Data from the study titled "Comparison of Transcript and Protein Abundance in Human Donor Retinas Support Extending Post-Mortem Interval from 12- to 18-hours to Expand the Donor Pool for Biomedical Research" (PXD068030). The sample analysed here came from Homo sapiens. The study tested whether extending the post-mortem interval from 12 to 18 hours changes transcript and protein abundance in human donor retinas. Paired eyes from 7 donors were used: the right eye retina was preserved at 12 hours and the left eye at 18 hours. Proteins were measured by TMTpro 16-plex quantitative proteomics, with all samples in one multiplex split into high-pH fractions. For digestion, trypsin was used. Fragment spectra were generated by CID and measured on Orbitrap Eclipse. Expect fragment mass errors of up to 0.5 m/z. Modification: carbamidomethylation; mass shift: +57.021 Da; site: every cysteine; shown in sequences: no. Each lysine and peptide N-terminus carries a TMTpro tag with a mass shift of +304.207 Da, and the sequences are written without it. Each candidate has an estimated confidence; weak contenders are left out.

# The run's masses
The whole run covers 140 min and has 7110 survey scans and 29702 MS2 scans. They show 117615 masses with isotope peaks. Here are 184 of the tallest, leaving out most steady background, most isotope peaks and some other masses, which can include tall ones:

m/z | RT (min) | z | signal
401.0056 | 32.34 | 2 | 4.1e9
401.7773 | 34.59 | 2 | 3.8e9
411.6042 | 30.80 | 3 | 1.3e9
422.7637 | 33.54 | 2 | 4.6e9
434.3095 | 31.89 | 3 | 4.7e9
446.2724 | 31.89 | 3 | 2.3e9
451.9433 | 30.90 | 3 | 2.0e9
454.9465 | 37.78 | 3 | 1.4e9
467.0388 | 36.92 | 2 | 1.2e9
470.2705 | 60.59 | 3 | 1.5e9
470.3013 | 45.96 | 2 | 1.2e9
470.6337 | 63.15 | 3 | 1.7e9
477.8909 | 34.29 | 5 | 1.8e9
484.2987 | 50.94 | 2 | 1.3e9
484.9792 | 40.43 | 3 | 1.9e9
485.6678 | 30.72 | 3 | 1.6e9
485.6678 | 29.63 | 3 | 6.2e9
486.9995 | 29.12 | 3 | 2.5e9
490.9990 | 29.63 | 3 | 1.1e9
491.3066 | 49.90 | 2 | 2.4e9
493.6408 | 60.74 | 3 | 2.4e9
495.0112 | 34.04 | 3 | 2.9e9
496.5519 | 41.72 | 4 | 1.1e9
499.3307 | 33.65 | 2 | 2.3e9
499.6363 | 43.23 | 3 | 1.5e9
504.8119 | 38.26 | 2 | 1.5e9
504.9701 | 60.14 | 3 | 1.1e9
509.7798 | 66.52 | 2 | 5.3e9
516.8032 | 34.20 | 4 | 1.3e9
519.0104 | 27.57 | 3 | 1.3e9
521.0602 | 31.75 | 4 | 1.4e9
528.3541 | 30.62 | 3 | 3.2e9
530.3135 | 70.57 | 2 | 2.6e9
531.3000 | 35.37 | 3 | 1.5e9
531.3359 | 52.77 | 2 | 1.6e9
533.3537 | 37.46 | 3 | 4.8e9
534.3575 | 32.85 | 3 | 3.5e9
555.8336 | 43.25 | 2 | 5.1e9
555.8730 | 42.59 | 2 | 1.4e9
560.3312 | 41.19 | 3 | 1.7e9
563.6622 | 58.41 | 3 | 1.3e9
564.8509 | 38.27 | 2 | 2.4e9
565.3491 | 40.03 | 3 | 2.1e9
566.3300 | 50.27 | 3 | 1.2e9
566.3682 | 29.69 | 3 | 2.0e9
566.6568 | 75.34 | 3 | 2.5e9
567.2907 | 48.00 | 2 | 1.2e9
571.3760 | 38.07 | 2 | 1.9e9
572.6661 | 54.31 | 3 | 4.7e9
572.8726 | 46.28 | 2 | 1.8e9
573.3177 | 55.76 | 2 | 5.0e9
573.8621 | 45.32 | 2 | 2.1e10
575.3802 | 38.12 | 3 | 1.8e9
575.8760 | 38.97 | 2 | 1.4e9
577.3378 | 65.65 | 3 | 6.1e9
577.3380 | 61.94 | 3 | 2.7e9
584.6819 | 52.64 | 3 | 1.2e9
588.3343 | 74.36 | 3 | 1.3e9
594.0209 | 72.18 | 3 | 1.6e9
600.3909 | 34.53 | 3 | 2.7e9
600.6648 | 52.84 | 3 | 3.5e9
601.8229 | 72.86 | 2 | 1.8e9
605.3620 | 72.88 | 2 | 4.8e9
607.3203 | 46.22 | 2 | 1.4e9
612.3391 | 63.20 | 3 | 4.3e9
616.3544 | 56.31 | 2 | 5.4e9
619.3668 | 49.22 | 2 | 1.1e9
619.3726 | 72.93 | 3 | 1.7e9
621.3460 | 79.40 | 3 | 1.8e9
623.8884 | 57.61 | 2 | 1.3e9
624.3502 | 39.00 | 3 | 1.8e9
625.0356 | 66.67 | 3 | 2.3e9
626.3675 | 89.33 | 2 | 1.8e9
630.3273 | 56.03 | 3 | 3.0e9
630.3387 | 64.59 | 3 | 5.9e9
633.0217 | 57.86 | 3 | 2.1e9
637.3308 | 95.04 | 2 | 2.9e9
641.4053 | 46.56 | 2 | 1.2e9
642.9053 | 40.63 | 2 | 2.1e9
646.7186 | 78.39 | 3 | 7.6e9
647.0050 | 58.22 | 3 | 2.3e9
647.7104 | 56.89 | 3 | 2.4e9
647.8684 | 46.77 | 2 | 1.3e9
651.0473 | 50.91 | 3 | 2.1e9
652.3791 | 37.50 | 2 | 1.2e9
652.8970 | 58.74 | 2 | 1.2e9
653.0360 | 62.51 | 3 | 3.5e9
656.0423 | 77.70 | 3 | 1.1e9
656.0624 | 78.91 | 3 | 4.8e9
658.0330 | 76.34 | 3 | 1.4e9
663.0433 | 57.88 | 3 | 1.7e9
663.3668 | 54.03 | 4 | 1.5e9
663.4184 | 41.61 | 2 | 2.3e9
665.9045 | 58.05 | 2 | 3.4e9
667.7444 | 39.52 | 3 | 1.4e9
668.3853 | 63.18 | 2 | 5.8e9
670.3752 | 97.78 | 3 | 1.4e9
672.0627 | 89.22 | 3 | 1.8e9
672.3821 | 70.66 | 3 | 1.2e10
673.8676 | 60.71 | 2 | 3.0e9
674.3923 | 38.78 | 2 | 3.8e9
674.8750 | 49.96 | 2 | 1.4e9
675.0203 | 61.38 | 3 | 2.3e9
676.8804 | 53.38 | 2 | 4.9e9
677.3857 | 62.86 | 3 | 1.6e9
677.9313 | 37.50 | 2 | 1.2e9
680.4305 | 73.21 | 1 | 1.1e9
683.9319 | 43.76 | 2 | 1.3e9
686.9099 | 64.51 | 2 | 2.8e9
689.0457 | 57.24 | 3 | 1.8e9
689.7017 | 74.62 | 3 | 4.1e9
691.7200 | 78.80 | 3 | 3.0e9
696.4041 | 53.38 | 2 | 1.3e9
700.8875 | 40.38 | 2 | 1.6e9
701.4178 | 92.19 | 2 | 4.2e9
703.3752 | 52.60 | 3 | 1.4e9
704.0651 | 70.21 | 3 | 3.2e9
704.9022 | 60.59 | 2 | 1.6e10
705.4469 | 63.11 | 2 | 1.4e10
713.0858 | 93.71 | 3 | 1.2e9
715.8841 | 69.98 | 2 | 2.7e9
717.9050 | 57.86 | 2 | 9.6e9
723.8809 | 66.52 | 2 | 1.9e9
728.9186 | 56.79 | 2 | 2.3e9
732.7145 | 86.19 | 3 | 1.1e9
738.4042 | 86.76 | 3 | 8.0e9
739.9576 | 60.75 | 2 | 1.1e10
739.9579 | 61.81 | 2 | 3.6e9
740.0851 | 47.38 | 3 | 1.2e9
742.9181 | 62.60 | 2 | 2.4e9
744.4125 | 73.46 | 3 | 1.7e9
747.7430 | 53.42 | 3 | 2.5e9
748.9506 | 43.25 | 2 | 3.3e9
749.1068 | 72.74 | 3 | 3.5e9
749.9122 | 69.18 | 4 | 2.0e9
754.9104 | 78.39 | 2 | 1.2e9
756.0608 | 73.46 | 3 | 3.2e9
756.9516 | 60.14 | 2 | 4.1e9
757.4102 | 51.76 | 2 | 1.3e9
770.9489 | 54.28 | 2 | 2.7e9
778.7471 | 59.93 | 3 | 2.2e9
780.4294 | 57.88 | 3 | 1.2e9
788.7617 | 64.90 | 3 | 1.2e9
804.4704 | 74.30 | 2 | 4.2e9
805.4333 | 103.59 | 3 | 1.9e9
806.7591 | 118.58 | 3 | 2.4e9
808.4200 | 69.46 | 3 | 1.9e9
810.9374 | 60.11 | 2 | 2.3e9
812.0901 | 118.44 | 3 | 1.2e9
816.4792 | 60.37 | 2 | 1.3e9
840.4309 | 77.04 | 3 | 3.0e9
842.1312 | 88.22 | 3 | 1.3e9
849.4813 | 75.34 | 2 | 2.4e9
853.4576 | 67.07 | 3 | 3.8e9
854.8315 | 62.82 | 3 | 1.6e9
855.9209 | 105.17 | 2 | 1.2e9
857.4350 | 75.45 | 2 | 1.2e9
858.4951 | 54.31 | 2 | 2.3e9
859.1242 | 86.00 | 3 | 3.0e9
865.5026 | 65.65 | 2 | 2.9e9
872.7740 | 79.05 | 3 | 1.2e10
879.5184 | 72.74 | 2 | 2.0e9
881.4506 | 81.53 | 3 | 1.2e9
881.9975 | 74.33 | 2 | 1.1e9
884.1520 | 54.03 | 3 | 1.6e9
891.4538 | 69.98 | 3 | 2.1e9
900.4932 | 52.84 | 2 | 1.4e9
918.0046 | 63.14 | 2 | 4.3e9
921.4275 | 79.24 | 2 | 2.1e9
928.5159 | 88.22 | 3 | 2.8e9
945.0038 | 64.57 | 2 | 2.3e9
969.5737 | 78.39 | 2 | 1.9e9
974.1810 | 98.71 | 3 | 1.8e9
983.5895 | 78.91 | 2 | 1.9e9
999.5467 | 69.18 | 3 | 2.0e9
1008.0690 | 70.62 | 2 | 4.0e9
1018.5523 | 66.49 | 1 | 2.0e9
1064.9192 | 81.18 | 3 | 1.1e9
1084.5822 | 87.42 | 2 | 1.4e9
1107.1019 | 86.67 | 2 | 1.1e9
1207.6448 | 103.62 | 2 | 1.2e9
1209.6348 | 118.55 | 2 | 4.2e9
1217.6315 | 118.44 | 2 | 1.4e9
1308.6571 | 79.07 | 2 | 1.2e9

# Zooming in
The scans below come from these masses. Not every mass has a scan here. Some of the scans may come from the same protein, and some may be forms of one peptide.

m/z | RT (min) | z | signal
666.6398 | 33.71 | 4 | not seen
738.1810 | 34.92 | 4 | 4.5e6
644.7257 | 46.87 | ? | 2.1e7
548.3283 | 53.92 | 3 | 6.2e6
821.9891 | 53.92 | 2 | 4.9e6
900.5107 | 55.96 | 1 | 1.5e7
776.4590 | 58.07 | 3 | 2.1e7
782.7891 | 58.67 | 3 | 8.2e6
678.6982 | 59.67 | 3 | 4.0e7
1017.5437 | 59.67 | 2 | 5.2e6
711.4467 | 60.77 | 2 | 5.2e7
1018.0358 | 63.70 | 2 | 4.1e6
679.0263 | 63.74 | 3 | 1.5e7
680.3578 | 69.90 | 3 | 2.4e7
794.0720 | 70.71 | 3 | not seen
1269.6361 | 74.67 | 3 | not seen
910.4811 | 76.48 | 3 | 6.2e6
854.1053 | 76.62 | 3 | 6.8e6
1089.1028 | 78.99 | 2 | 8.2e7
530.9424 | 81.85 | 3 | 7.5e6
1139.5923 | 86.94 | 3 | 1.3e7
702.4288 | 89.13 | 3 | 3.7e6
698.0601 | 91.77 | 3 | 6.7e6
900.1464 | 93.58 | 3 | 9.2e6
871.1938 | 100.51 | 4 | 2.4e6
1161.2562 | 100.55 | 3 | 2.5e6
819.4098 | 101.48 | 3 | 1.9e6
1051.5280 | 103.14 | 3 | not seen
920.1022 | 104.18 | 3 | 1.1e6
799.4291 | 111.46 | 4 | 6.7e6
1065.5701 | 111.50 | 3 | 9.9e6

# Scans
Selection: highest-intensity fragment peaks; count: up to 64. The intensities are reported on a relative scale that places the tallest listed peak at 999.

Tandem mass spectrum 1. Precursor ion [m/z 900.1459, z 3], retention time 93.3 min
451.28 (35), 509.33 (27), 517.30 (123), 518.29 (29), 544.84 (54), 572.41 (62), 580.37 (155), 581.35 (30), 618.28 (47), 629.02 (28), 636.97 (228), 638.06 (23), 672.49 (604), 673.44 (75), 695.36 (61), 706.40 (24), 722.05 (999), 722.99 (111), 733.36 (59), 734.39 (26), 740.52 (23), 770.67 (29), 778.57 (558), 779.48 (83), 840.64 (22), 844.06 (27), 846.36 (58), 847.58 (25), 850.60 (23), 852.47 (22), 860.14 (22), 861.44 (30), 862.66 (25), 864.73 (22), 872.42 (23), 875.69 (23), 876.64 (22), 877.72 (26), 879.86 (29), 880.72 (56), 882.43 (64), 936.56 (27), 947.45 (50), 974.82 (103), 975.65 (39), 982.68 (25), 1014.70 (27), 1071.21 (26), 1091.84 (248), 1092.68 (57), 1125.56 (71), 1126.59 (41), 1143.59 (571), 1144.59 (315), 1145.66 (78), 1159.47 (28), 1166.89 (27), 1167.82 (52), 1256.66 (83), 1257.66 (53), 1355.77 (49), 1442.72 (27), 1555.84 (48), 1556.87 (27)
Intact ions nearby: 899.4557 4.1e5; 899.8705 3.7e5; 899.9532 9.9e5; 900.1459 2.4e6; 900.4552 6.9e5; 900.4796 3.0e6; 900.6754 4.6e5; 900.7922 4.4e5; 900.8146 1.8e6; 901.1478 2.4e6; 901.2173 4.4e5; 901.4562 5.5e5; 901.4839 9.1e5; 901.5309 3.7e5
Top hit: N(deam)SGMPPGAAAIAVLPVTLDTPMNR (0.80)
Source protein: Dihydropteridine reductase (QDPR, P09417), if the peptide is right
Interpreted peaks: 722.05: b13^2+ | 672.49: b12^2+ | 1143.59: y10 | 778.57: b14^2+ | 1144.59: y10 13C | 1091.84: b20^2+ | 636.97: b11^2+ | 580.37: b10^2+ | 517.30: y4 | 974.82: b18-H2O^2+ | 1256.66: y11 | 1125.56: y10-H2O | 572.41: y10^2+ | 695.36: b4 | 733.36: y6 | 846.36: y7 | 1257.66: y11 13C | 947.45: y8 | 1355.77: y12 | 1555.84: b14 | 618.28: y5 | 861.44: a6 | 770.67: y14^2+ | 518.29: y4 13C | 1442.72: b13 | 1556.87: b14 13C | 734.39: y6 13C | 872.42: b6-NH3

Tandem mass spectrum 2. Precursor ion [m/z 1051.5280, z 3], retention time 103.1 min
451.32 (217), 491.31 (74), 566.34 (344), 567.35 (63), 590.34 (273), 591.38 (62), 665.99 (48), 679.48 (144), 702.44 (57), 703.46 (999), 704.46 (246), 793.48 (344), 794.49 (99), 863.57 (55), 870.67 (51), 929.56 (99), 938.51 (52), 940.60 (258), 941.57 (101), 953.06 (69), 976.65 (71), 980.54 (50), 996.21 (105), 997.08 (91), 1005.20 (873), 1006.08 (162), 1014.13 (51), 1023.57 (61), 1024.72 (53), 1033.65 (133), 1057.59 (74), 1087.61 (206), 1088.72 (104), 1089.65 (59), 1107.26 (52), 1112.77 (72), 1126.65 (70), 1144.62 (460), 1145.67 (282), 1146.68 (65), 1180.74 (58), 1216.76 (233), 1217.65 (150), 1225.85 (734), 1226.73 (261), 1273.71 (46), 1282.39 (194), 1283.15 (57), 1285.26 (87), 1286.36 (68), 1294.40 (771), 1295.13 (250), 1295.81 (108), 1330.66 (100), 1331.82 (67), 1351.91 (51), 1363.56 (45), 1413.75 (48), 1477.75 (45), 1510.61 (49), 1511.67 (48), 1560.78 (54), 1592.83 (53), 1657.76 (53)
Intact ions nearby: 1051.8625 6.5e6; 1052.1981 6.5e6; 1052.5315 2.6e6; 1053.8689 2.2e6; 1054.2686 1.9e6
Top hit: DAVLPEQSPGDFDFNEFFNLDK (0.99)
Source protein: Eukaryotic translation initiation factor 4E transporter (EIF4ENIF1, Q9NRA8)
Interpreted peaks: 703.46: b4 | 1005.20: y14^2+ | 1294.40: b20^2+ | 1225.85: y18^2+ | 1144.62: b8 | 566.34: y2 | 793.48: y4 | 1145.67: b8 13C | 590.34: b3 | 940.60: y5 | 704.46: b4 13C | 1216.76: y7 or y18-H2O^2+ | 451.32: y1 | 1087.61: y6 | 1282.39: y19^2+ | 679.48: y3 | 1033.65: b16^2+ | 996.21: y14-H2O^2+ | 1088.72: y6 13C | 941.57: y5 13C | 1330.66: y8 | 929.56: b6 | 794.49: y4 13C | 1285.26: b20-H2O^2+ | 1057.59: b7 | 491.31: b2 | 1112.77: y16^2+ | 1126.65: b8-H2O | 567.35: y2 13C | 591.38: b3 13C | 1180.74: b18^2+ | 1560.78: b12 | 1592.83: y10 | 1657.76: b13-H2O | 1107.26: b17^2+ | 870.67: y11^2+ | 1413.75: b11 | 665.99: y8^2+ | 1477.75: y9

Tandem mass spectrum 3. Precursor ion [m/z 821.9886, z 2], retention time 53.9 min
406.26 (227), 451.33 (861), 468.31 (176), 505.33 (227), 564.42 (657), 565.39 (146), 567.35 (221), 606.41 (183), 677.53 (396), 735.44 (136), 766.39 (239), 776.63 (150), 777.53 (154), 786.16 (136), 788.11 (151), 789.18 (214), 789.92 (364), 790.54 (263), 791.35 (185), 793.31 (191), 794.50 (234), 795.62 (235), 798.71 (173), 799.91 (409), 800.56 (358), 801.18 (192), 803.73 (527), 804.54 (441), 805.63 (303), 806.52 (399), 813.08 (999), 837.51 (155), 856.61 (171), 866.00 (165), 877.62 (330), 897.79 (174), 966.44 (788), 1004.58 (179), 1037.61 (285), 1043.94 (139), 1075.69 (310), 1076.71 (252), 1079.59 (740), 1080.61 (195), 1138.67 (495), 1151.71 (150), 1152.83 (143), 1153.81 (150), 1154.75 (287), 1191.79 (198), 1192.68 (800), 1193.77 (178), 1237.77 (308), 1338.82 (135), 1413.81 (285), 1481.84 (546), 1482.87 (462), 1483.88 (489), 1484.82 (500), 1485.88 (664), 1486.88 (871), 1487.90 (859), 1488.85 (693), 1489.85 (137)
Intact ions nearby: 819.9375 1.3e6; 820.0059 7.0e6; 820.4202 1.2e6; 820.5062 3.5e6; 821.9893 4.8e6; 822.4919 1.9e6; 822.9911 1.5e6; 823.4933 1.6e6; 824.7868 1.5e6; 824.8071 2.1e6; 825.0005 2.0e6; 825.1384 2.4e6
Top hit: TVTCAEILK (0.99)
Source protein: Ribonuclease P protein subunit p25 (RPP25, Q9BUL9)
Interpreted peaks: 813.08: parent-H2O^2+ | 451.33: y1 | 1192.68: b8 | 966.44: b6 | 1079.59: b7 | 564.42: y2 | 1138.67: y7 | 806.52: y4 | 677.53: y3 | 877.62: y5 | 1237.77: y8 | 1037.61: y6 | 766.39: b4 | 505.33: b2 | 406.26: b1 | 1080.61: b7 13C | 606.41: b3 | 1193.77: b8 13C | 837.51: b5 | 565.39: y2 13C

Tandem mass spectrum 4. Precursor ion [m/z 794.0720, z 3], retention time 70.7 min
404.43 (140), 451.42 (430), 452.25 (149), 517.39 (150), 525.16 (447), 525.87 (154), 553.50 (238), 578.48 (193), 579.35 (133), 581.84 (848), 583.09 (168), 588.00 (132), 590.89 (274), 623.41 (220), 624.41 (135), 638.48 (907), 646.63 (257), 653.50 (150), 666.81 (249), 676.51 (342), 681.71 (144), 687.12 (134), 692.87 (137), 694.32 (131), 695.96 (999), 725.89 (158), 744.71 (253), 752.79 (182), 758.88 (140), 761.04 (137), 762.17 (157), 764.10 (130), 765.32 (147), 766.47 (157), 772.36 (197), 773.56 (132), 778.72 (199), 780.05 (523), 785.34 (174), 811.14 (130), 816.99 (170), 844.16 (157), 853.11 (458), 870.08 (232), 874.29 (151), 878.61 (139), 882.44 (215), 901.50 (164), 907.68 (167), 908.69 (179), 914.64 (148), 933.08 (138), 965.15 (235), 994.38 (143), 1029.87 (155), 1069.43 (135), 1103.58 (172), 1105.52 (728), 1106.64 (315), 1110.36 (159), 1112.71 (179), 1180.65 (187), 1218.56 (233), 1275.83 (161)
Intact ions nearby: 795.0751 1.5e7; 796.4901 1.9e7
Top hit: SHSSAQFLIGDQEPWAFR (0.99)
Source protein: Protein O-GlcNAcase (OGA, O60502)
Interpreted peaks: 638.48: b9^2+ | 581.84: b8^2+ | 1105.52: y9 | 853.11: b13^2+ | 525.16: b7^2+ or y8^2+ | 676.51: y5 | 1106.64: y9 13C | 666.81: b10^2+ or y11^2+ | 553.50: y9^2+ | 1218.56: y10 | 1103.58: b17^2+ | 901.50: b14^2+ | 1275.83: b9

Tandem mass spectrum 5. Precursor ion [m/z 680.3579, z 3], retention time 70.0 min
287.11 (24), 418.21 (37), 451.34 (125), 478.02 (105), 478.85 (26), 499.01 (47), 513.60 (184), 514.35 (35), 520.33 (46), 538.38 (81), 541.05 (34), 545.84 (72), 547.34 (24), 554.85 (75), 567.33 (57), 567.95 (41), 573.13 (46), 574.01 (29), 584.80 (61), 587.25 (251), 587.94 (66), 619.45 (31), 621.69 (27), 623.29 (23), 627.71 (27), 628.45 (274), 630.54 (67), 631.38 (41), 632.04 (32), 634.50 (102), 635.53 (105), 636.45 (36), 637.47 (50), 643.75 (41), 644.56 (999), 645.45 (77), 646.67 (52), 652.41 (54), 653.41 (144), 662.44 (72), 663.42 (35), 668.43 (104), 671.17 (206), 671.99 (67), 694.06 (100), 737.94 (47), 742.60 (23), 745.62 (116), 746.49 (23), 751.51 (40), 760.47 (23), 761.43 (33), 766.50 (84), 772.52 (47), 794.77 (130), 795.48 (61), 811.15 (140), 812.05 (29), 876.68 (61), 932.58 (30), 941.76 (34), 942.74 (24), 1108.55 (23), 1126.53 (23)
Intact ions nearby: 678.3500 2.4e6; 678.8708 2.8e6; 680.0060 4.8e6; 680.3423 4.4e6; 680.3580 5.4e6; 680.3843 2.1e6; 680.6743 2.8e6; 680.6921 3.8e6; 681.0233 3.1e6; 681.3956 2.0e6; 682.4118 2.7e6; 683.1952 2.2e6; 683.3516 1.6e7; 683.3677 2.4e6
Top hit: AGDAFGDTSFLN(deam)SK (0.95)
Source protein: Cdc42 effector protein 4 (CDC42EP4, Q9H3Q1)
Interpreted peaks: 628.45: b10-H2O^2+ or y9-H2O^2+ | 653.41: y3 | 794.77: b13^2+ or y12-H2O^2+ | 451.34: y1 | 694.06: b11^2+ | 766.50: y4 | 538.38: y2 | 751.51: b12^2+ | 619.45: b4 | 1108.55: b9-H2O | 1126.53: b9

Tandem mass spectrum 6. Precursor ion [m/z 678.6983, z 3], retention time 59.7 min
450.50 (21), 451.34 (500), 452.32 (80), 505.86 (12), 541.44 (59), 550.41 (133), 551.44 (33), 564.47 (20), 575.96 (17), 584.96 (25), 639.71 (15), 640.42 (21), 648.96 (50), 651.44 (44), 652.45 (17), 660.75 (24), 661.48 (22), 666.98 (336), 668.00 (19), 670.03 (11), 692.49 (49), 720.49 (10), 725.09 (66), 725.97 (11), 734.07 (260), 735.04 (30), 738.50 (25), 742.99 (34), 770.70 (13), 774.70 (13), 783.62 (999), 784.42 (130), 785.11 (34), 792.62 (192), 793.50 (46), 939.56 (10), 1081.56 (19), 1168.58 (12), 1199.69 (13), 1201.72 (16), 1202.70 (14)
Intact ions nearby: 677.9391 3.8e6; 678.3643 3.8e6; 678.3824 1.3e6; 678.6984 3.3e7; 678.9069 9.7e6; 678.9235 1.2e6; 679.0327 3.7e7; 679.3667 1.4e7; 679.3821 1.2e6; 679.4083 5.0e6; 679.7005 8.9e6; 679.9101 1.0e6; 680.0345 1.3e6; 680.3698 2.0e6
Top hit: WFEENASQSTVK (0.99)
Source protein: Interleukin enhancer-binding factor 2 (ILF2, Q12905)
Interpreted peaks: 783.62: b11-H2O^2+ | 451.34: y1 | 734.07: b10-H2O^2+ | 792.62: b11^2+ | 550.41: y2 | 452.32: y1 13C | 541.44: b6^2+ | 648.96: b8^2+ | 692.49: b9^2+ | 651.44: y3 | 742.99: b10^2+ | 551.44: y2 13C | 584.96: b7^2+ | 738.50: y4 | 1081.56: b6 | 652.45: y3 13C | 1168.58: b7

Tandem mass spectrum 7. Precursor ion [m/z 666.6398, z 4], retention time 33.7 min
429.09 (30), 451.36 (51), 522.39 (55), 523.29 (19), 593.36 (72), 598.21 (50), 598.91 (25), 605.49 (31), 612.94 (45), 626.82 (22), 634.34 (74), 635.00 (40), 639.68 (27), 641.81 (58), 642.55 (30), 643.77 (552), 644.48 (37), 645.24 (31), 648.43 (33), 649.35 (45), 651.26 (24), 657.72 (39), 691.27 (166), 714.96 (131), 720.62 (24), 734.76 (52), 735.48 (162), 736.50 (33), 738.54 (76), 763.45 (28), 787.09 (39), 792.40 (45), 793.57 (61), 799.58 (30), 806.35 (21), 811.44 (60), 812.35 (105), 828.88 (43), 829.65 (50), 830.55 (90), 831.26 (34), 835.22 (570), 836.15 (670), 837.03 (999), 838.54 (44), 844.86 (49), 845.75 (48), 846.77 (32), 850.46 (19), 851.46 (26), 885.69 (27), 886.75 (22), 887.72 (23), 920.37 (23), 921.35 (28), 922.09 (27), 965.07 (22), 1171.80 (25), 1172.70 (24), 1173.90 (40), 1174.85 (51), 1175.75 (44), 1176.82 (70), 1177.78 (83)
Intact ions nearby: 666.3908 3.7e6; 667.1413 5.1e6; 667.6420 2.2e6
Top hit: AEEKEGEKDAAAAK (0.99)
Source protein: Brain acid soluble protein 1 (BASP1, P80723)
Interpreted peaks: 643.77: b9^3+ | 691.27: b7^2+ or b11^3+ | 735.48: y5 | 714.96: b12^3+ or y12-NH3^3+ | 1177.78: b5-H2O | 634.34: b3 | 593.36: y3 | 522.39: y2 | 451.36: y1 | 736.50: y5 13C | 799.58: y10^2+ | 965.07: b9^2+ | 850.46: y6 | 523.29: y2 13C

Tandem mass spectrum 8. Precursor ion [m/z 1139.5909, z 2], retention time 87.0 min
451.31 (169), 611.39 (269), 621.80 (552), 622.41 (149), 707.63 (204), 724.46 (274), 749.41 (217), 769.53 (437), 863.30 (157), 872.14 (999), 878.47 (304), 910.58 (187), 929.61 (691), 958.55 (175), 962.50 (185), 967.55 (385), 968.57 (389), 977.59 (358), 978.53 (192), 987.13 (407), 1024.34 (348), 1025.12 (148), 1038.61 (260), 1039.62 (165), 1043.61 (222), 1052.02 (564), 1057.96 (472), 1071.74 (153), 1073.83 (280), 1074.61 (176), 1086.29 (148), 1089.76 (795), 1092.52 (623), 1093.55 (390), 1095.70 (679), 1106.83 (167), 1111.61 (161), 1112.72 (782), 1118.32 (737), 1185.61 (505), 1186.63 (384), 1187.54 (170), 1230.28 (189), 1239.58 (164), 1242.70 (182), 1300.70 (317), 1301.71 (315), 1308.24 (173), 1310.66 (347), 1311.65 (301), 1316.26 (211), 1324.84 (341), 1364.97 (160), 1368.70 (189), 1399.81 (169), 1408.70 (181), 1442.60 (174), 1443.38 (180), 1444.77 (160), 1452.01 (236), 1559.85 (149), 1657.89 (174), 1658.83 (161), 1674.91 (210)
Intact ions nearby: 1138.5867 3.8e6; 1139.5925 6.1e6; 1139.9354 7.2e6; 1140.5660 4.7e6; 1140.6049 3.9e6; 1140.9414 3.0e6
Top hit: SEVEEVDFAGWLCK picked at isotope +1 (0.99)
Source protein: Dual specificity mitogen-activated protein kinase kinase 2 (MAP2K2, P36507)
Interpreted peaks: 1092.52: b7 | 1185.61: y7 | 1093.55: b7 13C | 967.55: y5 | 1186.63: y7 13C | 977.59: b6 | 1310.66: b9 | 1300.70: y8 | 1301.71: y8 13C | 878.47: b5 | 1311.65: b9 13C | 724.46: y3 | 611.39: y2 | 1038.61: y6 | 749.41: b4 | 978.53: b6 13C | 910.58: y4 | 1657.89: y11 | 1399.81: y9 | 451.31: y1 | 1039.62: y6 13C | 1239.58: b8 | 1658.83: y11 13C

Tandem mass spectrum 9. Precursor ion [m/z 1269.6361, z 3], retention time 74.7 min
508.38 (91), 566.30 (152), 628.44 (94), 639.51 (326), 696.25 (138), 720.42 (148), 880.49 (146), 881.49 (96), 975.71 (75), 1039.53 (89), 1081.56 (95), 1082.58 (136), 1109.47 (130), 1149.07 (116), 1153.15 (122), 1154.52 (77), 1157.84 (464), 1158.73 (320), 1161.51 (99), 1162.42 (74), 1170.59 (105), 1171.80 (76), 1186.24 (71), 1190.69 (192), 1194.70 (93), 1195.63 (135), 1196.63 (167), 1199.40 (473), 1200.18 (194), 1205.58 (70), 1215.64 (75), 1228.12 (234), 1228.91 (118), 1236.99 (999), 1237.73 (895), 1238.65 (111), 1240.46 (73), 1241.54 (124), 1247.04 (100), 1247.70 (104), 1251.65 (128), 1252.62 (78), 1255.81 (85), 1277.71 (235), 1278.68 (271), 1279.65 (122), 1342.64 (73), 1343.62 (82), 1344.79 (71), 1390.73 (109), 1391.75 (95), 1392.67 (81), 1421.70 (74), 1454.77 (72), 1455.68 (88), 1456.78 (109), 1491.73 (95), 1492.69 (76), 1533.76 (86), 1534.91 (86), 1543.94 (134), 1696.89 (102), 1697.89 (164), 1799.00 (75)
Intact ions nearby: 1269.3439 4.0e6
Top hit: NFPPSQDASGDLYTTSSQLTLPATQCPDGK picked at isotope +2 (0.85)
Source protein: Immunoglobulin alpha-2 heavy chain (P0DOX2) (or a close relative)
Interpreted peaks: 1199.40: b20-H2O^2+ | 1157.84: b19^2+ | 639.51: y9^2+ | 1277.71: y9 | 566.30: b2 | 720.42: y4 | 880.49: y5 | 1109.47: y7 | 1390.73: y10 | 1696.89: b13 | 1161.51: b8 | 881.49: y5 13C | 1391.75: y10 13C | 1491.73: y11 | 508.38: y2 | 1533.76: b12 | 1534.91: b12 13C | 1255.81: b21-H2O^2+ | 1492.69: y11 13C | 975.71: b6 | 1162.42: b8 13C

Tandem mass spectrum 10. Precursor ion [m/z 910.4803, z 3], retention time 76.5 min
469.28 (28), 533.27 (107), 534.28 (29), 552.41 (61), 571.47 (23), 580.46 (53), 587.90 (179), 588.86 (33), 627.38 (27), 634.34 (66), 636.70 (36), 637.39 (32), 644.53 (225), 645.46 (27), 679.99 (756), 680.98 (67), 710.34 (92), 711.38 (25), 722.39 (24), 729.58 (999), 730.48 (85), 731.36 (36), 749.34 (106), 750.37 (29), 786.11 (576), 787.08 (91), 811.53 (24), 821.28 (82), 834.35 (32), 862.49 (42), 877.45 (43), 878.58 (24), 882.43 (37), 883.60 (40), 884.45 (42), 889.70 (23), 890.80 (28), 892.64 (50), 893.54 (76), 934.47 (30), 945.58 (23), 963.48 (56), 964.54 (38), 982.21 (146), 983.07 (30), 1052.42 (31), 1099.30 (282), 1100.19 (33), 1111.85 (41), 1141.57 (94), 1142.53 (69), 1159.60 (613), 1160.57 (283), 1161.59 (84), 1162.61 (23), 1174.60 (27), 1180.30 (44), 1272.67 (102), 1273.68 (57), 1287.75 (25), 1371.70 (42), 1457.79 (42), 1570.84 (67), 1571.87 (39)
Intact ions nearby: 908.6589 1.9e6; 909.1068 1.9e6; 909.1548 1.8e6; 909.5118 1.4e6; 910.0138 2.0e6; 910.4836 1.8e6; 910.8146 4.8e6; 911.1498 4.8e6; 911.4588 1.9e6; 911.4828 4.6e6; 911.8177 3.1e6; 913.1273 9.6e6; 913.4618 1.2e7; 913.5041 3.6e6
Top hit: NSGM(ox)PPGAAAIAVLPVTLDTPM(ox)NR (0.90)
Source protein: Dihydropteridine reductase (QDPR, P09417)
Interpreted peaks: 729.58: b13^2+ | 679.99: b12^2+ | 1159.60: y10 | 786.11: b14^2+ | 1160.57: y10 13C | 1099.30: b20^2+ | 644.53: b11^2+ | 587.90: b10^2+ | 982.21: b18-H2O^2+ | 533.27: y4 | 749.34: y6 | 1272.67: y11 | 1141.57: y10-H2O | 710.34: b4 | 1570.84: b14 | 634.34: y5 | 1273.68: y11 13C | 963.48: y8 | 1371.70: y12 | 1457.79: b13 | 862.49: y7 | 1571.87: b14 13C | 964.54: y8 13C | 534.28: y4 13C | 750.37: y6 13C | 1174.60: b10 | 1287.75: b11 | 711.38: b4 13C

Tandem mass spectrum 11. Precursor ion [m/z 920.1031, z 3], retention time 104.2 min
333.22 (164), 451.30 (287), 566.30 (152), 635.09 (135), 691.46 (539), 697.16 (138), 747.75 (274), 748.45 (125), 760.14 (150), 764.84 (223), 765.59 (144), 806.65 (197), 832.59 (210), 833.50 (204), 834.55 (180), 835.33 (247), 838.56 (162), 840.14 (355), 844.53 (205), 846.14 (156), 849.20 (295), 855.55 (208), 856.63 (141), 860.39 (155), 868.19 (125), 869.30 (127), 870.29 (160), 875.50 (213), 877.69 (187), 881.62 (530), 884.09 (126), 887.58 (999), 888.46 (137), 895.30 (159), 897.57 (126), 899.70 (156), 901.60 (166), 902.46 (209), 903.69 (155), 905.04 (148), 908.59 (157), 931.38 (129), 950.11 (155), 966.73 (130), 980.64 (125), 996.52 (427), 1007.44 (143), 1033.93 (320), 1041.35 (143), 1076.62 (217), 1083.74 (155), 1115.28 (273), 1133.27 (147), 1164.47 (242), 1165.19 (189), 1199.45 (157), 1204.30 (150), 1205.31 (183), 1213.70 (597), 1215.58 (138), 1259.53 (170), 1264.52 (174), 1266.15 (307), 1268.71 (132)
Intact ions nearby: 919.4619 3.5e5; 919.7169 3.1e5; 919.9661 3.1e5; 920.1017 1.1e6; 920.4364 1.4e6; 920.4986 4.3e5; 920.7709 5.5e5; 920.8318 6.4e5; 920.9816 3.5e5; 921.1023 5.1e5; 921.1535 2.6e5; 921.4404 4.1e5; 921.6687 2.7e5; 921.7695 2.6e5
Top hit: LCDFGVSGQLIDSMANS(ph)FVGTR (0.85)
Source protein: Dual specificity mitogen-activated protein kinase kinase 2 (MAP2K2, P36507) (or a close relative)
Interpreted peaks: 887.58: parent-H3PO4^3+ | 1213.70: b19^2+ | 691.46: b10^2+ | 881.62: y16^2+ | 996.52: b6 | 840.14: b13-H2O^2+ or b4 | 1033.93: y19^2+ | 849.20: b13^2+ | 1115.28: b18-H3PO4^2+ | 1164.47: b18^2+ or b19-H3PO4^2+ | 1264.52: y11 | 333.22: y3 | 838.56: y15^2+ | 950.11: b15^2+ | 1083.74: b7 | 860.39: y7 | 1268.71: b9 | 931.38: y8 | 897.57: b5

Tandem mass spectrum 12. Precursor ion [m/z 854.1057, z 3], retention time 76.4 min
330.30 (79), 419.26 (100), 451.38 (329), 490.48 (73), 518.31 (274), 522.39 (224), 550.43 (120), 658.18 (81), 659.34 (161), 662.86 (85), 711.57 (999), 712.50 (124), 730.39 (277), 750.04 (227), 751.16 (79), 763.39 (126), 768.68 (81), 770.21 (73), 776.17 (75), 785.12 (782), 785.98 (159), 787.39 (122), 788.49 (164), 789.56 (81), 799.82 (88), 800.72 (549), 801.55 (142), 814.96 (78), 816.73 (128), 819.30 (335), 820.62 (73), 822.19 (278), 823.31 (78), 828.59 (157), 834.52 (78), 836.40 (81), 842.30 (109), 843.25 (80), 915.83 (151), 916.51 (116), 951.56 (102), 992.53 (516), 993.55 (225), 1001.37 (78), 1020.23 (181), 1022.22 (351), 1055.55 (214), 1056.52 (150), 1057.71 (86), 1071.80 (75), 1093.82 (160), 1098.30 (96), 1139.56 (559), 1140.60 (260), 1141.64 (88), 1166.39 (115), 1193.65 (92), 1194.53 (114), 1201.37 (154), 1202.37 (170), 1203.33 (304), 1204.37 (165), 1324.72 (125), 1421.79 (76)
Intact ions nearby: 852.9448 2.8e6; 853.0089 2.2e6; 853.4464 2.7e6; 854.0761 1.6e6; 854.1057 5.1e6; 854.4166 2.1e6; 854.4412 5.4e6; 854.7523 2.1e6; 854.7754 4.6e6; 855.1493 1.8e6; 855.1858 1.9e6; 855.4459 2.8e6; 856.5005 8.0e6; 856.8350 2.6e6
Top hit: NVPDFDFPPEFYEHAK (0.99)
Source protein: Guanine nucleotide-binding protein G(s) subunit alpha isoforms short (GNAS, P63092)
Interpreted peaks: 711.57: y9^2+ | 785.12: y10^2+ | 1139.56: b7 | 992.53: b6 | 1022.22: y14^2+ | 451.38: y1 | 730.39: b4 | 518.31: b2 | 1140.60: b7 13C | 993.55: b6 13C | 522.39: y2 | 1055.55: b15^2+ | 1020.23: b14^2+ | 788.49: y4 | 659.34: y3 | 915.83: y12^2+ | 1324.72: y8 | 842.30: y11^2+ | 951.56: y5 | 419.26: b1 | 662.86: y8^2+ | 789.56: y4 13C | 330.30: y3^2+ | 1421.79: y9 | 1071.80: y15^2+ | 490.48: a2

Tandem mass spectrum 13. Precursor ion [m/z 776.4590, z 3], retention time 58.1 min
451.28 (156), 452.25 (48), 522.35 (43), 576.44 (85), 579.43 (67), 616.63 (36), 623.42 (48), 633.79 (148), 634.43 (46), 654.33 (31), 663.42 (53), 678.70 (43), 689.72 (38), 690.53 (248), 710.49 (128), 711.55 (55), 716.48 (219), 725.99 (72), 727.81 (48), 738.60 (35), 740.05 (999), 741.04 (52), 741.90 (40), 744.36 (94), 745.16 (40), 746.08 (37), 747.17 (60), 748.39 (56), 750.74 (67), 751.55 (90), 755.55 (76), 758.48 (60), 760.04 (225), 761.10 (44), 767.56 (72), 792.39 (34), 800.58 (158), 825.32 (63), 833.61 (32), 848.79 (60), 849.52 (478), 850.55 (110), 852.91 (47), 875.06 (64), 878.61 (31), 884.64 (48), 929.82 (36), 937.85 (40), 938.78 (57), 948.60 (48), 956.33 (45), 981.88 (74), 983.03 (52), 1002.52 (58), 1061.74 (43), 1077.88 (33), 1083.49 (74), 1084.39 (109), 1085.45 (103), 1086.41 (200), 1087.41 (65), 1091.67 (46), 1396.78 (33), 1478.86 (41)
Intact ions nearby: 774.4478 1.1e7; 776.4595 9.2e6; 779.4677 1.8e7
Top hit: GKELDDLVPETAK (0.99)
Source protein: Isoform 2 of SWI/SNF complex subunit SMARCC2 (SMARCC2, Q8TAQ2-2)
Interpreted peaks: 740.05: b8^2+ | 849.52: y5 | 690.53: b7^2+ | 451.28: y1 | 633.79: b6^2+ | 850.55: y5 13C | 576.44: b5^2+ | 767.56: y11^2+ | 623.42: y3 | 948.60: y6 | 452.25: y1 13C | 1061.74: y7 | 522.35: y2 | 1478.86: b8

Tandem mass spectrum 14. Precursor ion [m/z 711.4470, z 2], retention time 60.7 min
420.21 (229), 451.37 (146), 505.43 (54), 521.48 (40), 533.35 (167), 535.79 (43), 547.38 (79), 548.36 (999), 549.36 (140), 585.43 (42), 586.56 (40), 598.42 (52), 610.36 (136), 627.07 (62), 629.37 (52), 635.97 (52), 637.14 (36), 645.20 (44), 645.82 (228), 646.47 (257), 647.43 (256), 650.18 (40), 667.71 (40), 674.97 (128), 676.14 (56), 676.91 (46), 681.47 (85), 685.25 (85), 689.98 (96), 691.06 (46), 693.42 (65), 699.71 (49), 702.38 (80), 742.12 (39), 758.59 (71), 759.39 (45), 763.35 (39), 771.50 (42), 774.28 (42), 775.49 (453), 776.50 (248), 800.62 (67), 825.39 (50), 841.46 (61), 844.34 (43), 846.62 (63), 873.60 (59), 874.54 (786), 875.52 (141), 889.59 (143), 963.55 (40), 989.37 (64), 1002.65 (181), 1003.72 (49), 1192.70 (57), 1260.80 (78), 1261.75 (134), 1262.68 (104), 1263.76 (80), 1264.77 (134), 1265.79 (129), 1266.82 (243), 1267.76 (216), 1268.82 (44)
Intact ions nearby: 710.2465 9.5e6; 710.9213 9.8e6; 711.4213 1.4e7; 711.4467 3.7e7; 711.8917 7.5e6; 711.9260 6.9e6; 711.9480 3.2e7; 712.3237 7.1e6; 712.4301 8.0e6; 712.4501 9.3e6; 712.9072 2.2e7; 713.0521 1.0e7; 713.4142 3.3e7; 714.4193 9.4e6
Top hit: DLLEVPK (0.99)
Source protein: Leiomodin-1 (LMOD1, P29536)
Interpreted peaks: 548.36: y2 | 874.54: b5 | 775.49: b4 | 646.47: b3 | 647.43: y3 | 776.50: y4 | 420.21: b1 | 1002.65: y6 | 533.35: b2 | 451.37: y1 | 889.59: y5 | 875.52: b5 13C | 549.36: y2 13C | 702.38: parent-H2O^2+ | 505.43: a2 | 1003.72: y6 13C

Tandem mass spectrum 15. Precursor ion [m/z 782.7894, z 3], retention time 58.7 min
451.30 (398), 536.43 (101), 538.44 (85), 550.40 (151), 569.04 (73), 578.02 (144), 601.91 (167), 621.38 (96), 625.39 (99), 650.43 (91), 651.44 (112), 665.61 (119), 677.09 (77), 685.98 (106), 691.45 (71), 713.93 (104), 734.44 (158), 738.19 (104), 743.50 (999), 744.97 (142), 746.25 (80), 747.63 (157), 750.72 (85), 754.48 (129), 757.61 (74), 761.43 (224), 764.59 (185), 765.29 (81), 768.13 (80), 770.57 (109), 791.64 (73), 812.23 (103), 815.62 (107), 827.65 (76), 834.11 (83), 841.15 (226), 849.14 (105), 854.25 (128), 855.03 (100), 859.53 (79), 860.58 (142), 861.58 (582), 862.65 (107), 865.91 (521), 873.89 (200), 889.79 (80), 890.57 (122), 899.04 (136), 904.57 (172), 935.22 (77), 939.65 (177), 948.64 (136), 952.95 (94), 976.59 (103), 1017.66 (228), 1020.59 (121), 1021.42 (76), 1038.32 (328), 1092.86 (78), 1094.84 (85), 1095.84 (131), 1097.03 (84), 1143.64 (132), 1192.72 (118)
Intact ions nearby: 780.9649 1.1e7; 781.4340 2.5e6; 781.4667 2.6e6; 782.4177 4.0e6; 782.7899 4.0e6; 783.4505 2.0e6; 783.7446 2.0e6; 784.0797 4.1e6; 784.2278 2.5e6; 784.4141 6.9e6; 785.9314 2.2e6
Top hit: SQGTLIIHSEDPLTVK (0.99)
Source protein: Cordon-bleu protein-like 1 (COBLL1, Q53SF7)
Interpreted peaks: 743.50: b11^2+ | 861.58: y5 | 451.30: y1 | 1017.66: b7 | 764.59: y4 | 939.65: b15-H2O^2+ | 904.57: b6 | 734.44: b11-H2O^2+ | 550.40: y2 | 578.02: b8^2+ | 899.04: b14^2+ | 948.64: b15^2+ | 665.61: y9^2+ | 1192.72: y8 | 651.44: y3 | 862.65: y5 13C | 685.98: b10^2+ | 976.59: y6 | 621.38: b9^2+ | 650.43: a4 | 677.09: b10-H2O^2+ | 569.04: b8-H2O^2+ | 791.64: b5

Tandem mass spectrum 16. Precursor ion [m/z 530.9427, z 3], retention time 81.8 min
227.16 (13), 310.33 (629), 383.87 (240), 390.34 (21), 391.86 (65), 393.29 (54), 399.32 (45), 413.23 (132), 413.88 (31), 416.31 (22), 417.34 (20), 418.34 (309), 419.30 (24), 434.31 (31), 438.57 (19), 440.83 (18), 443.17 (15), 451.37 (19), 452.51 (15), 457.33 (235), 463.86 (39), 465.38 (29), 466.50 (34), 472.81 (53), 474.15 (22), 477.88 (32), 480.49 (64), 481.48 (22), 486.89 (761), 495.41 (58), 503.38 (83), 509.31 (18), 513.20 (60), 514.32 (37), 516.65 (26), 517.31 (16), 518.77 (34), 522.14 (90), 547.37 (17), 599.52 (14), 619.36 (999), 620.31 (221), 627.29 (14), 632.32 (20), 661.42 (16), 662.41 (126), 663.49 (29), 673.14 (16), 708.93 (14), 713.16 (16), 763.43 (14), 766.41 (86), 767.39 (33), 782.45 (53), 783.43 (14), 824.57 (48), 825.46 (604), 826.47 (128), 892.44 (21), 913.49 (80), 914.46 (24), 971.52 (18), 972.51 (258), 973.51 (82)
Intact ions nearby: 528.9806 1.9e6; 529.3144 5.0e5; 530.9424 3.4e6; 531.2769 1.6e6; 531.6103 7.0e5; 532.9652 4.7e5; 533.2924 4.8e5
Top hit: IEDYFPEFAR (0.99)
Source protein: Guanine nucleotide-binding protein G(s) subunit alpha isoforms short (GNAS, P63092)
Interpreted peaks: 619.36: y5 | 486.89: b5^2+ | 310.33: y5^2+ | 825.46: b4 | 418.34: b1 | 972.51: b5 | 383.87: y6^2+ | 620.31: y5 13C | 413.23: b4^2+ | 826.47: b4 13C | 662.41: b3 | 766.41: y6 | 973.51: b5 13C | 393.29: y3 | 767.39: y6 13C | 477.88: b5-H2O^2+ | 663.49: b3 13C | 465.38: y7^2+ | 419.30: b1 13C | 390.34: a1

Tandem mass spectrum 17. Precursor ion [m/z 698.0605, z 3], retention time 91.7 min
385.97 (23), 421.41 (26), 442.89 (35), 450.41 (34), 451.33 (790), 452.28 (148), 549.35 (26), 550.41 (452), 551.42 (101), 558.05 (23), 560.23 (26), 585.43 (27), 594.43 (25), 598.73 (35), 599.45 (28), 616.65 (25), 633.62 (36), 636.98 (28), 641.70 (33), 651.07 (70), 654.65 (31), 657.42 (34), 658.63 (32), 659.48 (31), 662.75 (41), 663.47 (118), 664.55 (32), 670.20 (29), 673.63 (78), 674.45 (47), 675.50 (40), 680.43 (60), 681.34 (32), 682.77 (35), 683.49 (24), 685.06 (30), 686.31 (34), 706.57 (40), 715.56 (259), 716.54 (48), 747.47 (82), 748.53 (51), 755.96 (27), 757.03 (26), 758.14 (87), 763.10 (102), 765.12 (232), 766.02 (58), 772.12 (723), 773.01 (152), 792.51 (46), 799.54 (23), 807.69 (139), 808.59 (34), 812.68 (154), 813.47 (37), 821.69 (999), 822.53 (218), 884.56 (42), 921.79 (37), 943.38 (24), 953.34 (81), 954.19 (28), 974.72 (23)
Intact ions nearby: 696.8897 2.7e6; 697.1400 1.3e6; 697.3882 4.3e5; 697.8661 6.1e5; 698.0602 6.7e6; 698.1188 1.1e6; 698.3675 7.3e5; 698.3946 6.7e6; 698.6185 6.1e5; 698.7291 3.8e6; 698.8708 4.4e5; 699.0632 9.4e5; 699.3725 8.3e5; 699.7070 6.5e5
Top hit: not identified

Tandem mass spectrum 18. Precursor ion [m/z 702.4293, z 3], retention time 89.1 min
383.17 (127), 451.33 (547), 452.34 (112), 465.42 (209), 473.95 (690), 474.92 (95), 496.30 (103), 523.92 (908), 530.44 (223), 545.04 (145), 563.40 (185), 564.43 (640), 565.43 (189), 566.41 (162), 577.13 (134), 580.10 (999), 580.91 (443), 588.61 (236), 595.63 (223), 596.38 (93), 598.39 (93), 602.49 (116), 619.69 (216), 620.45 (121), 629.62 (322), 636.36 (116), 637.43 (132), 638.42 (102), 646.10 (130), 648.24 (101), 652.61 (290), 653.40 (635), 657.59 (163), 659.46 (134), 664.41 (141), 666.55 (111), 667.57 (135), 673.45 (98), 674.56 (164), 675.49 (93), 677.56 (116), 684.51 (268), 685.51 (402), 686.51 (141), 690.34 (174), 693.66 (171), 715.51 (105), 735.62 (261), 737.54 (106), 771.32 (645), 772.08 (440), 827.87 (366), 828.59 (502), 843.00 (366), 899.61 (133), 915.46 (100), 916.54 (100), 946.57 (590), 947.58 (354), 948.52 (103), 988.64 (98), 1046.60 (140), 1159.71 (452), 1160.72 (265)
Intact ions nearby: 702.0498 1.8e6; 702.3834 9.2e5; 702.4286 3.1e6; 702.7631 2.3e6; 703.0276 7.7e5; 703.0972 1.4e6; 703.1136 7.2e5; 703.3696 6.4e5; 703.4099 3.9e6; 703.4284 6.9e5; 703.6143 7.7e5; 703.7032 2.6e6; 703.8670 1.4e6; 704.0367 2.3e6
Top hit: DVELSVVLPGDIIK (0.99)
Source protein: Cordon-bleu protein-like 1 (COBLL1, Q53SF7)
Interpreted peaks: 580.10: y8^2+ | 523.92: b7^2+ | 473.95: y6^2+ | 771.32: b12^2+ | 564.43: y2 | 946.57: y6 | 451.33: y1 | 1159.71: b8 | 827.87: b13^2+ | 629.62: y9^2+ | 1160.72: b8 13C | 530.44: y7^2+ | 565.43: y2 13C | 657.59: b10^2+ | 1046.60: b7 | 659.46: y3-H2O | 677.56: y3 | 452.34: y1 13C

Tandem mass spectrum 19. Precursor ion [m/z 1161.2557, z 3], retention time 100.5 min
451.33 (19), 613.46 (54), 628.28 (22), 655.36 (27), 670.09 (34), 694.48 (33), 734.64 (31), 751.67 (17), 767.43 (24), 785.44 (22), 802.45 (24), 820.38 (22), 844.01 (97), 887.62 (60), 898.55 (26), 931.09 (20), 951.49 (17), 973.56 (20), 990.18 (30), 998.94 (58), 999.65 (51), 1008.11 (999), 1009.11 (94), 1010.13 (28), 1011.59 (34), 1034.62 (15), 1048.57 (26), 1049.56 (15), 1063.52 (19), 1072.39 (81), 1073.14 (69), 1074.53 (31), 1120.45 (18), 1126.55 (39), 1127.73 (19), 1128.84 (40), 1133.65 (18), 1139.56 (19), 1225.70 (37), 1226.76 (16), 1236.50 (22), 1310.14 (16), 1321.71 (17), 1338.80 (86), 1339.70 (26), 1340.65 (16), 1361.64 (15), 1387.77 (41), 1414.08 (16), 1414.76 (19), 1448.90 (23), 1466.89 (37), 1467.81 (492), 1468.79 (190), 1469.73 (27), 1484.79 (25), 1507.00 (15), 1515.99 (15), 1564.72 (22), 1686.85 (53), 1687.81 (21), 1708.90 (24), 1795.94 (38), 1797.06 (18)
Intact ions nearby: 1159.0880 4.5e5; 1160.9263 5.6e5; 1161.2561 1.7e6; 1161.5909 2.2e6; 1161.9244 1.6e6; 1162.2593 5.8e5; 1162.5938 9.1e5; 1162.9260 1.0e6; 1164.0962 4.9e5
Top hit: TDYTLLDVLEPGSSPSDPTDTGNFGFK (0.99)
Source protein: Gasdermin-A (GSDMA, Q96QA5)
Interpreted peaks: 1008.11: y17^2+ | 1467.81: b10 | 1468.79: b10 13C | 844.01: y13^2+ | 1338.80: b9 | 1072.39: y18^2+ | 887.62: y14^2+ | 1686.85: y13 | 1387.77: y10 | 1126.55: b7 | 1795.94: b14 | 1225.70: b8 | 1011.59: b6 | 694.48: y10^2+ | 1074.53: y7 | 655.36: y3 | 1339.70: b9 13C | 1484.79: y11-H2O | 767.43: b4-H2O | 802.45: y4 | 1708.90: b13 | 785.44: b4 | 1564.72: b11 | 1687.81: y13 13C | 973.56: y6 | 1127.73: b7 13C | 451.33: y1 | 1797.06: b14 13C | 1226.76: b8 13C

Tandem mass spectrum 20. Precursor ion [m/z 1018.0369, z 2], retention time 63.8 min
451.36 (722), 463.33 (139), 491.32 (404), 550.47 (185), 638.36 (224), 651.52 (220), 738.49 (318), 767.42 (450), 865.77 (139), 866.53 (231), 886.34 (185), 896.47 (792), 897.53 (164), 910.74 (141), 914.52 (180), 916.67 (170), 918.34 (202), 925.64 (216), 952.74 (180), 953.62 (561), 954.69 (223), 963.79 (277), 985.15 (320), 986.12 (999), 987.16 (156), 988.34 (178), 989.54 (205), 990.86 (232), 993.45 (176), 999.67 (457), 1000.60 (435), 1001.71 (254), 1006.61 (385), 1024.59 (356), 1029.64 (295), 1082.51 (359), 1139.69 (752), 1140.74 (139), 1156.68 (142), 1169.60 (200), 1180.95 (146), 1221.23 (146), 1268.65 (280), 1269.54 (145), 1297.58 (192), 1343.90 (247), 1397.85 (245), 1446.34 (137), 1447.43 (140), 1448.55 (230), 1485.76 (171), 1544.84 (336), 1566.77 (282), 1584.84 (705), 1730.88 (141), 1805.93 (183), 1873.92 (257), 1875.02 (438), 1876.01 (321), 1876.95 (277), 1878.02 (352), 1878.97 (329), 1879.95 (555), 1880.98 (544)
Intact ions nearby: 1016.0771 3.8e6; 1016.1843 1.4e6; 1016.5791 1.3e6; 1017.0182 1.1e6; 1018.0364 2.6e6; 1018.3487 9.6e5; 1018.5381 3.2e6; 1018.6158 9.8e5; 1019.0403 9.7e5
Relative to scan 6, the neutral mass is about 0.99 Da heavier. Recurring here: that scan's y1, y2, y3 and y4.
Top hit: WFEEN(deam)ASQSTVK (0.99)
Source protein: Interleukin enhancer-binding factor 2 (ILF2, Q12905)
Interpreted peaks: 896.47: b4 | 1139.69: y8 | 451.36: y1 | 1584.84: b11 | 953.62: y6 | 767.42: b3 | 491.32: b1 | 1082.51: b6 | 1024.59: y7 | 1544.84: y11 | 738.49: y4 | 1566.77: b11-H2O | 1268.65: y9 | 1397.85: y10 | 866.53: y5 | 638.36: b2 | 954.69: y6 13C | 651.52: y3 | 1169.60: b7 | 1297.58: b8 | 550.47: y2 | 993.45: b5-H2O | 1485.76: b10 | 897.53: b4 13C | 1269.54: y9 13C | 1140.74: y8 13C | 463.33: a1

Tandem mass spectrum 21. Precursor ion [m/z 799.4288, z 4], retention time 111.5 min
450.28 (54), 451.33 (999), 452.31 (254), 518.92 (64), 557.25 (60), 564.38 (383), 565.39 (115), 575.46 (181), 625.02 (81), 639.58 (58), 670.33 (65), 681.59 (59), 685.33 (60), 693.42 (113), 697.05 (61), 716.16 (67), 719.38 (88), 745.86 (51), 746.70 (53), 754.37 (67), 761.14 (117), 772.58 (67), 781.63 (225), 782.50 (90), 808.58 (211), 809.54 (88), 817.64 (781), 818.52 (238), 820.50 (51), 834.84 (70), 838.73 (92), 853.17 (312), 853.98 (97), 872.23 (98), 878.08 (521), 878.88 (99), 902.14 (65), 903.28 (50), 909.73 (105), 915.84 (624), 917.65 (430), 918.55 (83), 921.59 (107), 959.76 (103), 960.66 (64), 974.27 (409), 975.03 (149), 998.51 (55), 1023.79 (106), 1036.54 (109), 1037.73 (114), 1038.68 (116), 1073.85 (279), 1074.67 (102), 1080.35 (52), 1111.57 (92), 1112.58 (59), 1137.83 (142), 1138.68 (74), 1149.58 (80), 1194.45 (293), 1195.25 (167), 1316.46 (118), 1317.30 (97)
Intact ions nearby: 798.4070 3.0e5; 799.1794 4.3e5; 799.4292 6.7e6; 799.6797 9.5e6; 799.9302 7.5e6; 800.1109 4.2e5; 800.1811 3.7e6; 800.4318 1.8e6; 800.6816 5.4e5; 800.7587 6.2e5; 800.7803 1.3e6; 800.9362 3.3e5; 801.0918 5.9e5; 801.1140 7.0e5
Top hit: LDGETTDLQDQIAELQAQIDELK (0.99)
Source protein: Myosin-10 (MYH10, P35580)
Interpreted peaks: 451.33: y1 | 817.64: b12^2+ | 917.65: b14^2+ | 974.27: b15^2+ | 564.38: y2 | 853.17: b13^2+ | 1194.45: b19^2+ | 1073.85: b17^2+ | 452.31: y1 13C | 781.63: y11^2+ | 808.58: y4 or b12-H2O^2+ | 575.46: b8^2+ | 1137.83: y17^2+ or b18^2+ | 1316.46: b21^2+ | 761.14: b11^2+ | 565.39: y2 13C | 693.42: y3 | 1036.54: b7 | 921.59: y5 | 1023.79: y15^2+ | 959.76: y14^2+ | 719.38: b4 | 625.02: y8^2+ | 1149.58: b8 | 772.58: y11-H2O^2+ | 902.14: y13^2+ | 681.59: y9^2+ | 1080.35: y16^2+ | 745.86: y10^2+ | 820.50: b5

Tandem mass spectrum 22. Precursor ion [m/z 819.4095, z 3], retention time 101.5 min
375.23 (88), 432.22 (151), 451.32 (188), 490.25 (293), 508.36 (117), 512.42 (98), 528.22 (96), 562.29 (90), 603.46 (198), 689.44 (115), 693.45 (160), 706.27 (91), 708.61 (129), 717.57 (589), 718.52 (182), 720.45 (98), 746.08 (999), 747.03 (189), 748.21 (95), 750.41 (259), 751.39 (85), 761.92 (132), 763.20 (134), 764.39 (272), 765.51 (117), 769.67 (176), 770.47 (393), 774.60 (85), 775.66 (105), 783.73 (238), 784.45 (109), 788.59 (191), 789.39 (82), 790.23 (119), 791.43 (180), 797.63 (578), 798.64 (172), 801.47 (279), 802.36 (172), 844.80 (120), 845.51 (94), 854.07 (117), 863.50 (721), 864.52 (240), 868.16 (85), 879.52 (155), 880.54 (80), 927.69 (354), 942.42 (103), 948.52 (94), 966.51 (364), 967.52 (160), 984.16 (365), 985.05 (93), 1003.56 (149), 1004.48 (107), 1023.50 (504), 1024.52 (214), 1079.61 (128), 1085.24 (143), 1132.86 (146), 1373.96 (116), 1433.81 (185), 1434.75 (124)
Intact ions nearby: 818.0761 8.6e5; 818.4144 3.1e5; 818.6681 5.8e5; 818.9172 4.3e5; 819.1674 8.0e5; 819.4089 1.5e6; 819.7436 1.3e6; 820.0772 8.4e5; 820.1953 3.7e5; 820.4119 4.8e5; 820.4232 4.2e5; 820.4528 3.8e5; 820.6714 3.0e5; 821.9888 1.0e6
Top hit: QEMAVCPEQLSEFLDSLR (0.99)
Source protein: N-terminal EF-hand calcium-binding protein 2 (NECAB2, Q7Z6G3)
Interpreted peaks: 746.08: b10^2+ | 863.50: b5 | 717.57: y12^2+ | 797.63: y13^2+ | 1023.50: b6 | 984.16: b14^2+ | 966.51: y8 | 927.69: b13^2+ | 490.25: y4 | 764.39: b4 | 750.41: y6 | 864.52: b5 13C | 1024.52: b6 13C | 603.46: y5 | 1433.81: y12 | 693.45: b3 | 967.52: y8 13C | 879.52: y7 | 1085.24: b16^2+ | 1079.61: y9 | 1434.75: y12 13C | 765.51: b4 13C | 854.07: b12^2+ | 689.44: b9^2+ | 845.51: b5-H2O | 562.29: b2 | 375.23: y3 | 751.39: y6 13C | 880.54: y7 13C

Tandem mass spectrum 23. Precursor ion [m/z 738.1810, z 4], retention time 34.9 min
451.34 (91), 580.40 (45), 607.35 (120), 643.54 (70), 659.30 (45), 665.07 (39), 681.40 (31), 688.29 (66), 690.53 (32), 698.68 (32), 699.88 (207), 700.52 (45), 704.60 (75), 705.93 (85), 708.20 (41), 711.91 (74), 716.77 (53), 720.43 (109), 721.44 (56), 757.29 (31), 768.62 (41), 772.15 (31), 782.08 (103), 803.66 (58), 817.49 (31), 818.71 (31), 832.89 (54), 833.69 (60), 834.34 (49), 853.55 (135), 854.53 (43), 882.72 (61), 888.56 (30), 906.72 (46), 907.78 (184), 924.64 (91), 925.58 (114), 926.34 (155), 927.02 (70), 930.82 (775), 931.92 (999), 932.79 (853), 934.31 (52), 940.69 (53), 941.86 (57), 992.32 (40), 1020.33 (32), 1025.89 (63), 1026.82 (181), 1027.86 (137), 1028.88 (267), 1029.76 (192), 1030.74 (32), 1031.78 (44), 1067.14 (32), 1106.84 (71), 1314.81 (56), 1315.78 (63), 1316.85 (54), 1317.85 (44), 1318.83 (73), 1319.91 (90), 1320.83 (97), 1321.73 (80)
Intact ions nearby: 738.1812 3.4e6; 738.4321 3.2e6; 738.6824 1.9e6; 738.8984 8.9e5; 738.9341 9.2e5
Top hit: SSQPLASKQEKDGTEK (0.99)
Source protein: High mobility group protein HMG-I/HMG-Y (HMGA1, P17096)
Interpreted peaks: 699.88: b11^3+ | 853.55: y5 | 607.35: b3 | 720.43: y4-H2O | 782.08: y13^3+ | 451.34: y1 | 1106.84: b12^2+ | 580.40: y2 | 1031.78: y10^2+ | 854.53: y5 13C | 768.62: b9^2+ | 1067.14: y11^2+ | 817.49: b5 | 681.40: y3 | 772.15: y8^2+ | 888.56: b6

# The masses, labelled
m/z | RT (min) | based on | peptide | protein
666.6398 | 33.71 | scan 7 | AEEKEGEKDAAAAK | BASP1
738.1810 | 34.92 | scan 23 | SSQPLASKQEKDGTEK | HMGA1
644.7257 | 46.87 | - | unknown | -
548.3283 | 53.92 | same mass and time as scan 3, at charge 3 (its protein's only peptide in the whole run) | TVTCAEILK | RPP25 (rests on one peptide)
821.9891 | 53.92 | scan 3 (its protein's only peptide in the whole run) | TVTCAEILK | RPP25 (rests on one peptide)
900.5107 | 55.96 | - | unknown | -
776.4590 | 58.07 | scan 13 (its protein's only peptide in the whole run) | GKELDDLVPETAK | SMARCC2 (rests on one peptide)
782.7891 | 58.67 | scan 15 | SQGTLIIHSEDPLTVK | COBLL1
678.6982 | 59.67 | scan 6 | WFEENASQSTVK | ILF2
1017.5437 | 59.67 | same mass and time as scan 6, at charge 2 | WFEENASQSTVK | ILF2
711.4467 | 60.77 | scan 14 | DLLEVPK | LMOD1
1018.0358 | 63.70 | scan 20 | WFEEN(deam)ASQSTVK | ILF2
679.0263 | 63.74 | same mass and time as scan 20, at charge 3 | WFEEN(deam)ASQSTVK | ILF2
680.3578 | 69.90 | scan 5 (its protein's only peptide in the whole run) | AGDAFGDTSFLN(deam)SK | CDC42EP4 (rests on one peptide)
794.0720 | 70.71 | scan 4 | SHSSAQFLIGDQEPWAFR | OGA
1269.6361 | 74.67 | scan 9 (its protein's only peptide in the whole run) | NFPPSQDASGDLYTTSSQLTLPATQCPDGK picked at isotope +2 | Immunoglobulin alpha-2 heavy chain (P0DOX2) (or a close relative) (rests on one peptide)
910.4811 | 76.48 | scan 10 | NSGM(ox)PPGAAAIAVLPVTLDTPM(ox)NR | QDPR
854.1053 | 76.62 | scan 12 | NVPDFDFPPEFYEHAK | GNAS
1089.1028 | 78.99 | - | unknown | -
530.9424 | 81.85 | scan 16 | IEDYFPEFAR | GNAS
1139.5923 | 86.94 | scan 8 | SEVEEVDFAGWLCK picked at isotope +1 | MAP2K2
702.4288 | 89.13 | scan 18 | DVELSVVLPGDIIK | COBLL1
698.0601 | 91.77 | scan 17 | unknown | -
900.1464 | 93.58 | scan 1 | N(deam)SGMPPGAAAIAVLPVTLDTPMNR (uncertain) | QDPR, if the peptide is right
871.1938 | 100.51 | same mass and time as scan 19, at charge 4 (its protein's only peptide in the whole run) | TDYTLLDVLEPGSSPSDPTDTGNFGFK | GSDMA (rests on one peptide)
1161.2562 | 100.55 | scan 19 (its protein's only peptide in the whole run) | TDYTLLDVLEPGSSPSDPTDTGNFGFK | GSDMA (rests on one peptide)
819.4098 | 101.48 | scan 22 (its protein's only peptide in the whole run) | QEMAVCPEQLSEFLDSLR | NECAB2 (rests on one peptide)
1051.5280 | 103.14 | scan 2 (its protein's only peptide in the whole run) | DAVLPEQSPGDFDFNEFFNLDK | EIF4ENIF1 (rests on one peptide)
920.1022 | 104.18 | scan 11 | LCDFGVSGQLIDSMANS(ph)FVGTR | MAP2K2 (or a close relative)
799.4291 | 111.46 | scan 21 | LDGETTDLQDQIAELQAQIDELK | MYH10
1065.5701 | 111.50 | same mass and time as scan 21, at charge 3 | LDGETTDLQDQIAELQAQIDELK | MYH10

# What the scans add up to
- Scans 8 and 11: 2 peptides of Dual specificity mitogen-activated protein kinase kinase 2 (MAP2K2, P36507). These scans cover residues 210-231 and 372-385 of its 400 residues. 1 of the peptides could also come from a close relative.
- Scans 12 and 16: 2 peptides of Guanine nucleotide-binding protein G(s) subunit alpha isoforms short (GNAS, P63092). These scans cover residues 136-151 and 308-317 of its 394 residues.
- Scans 15 and 18: 2 peptides of Cordon-bleu protein-like 1 (COBLL1, Q53SF7). These scans cover residues 57-70 and 659-674 of its 1128 residues.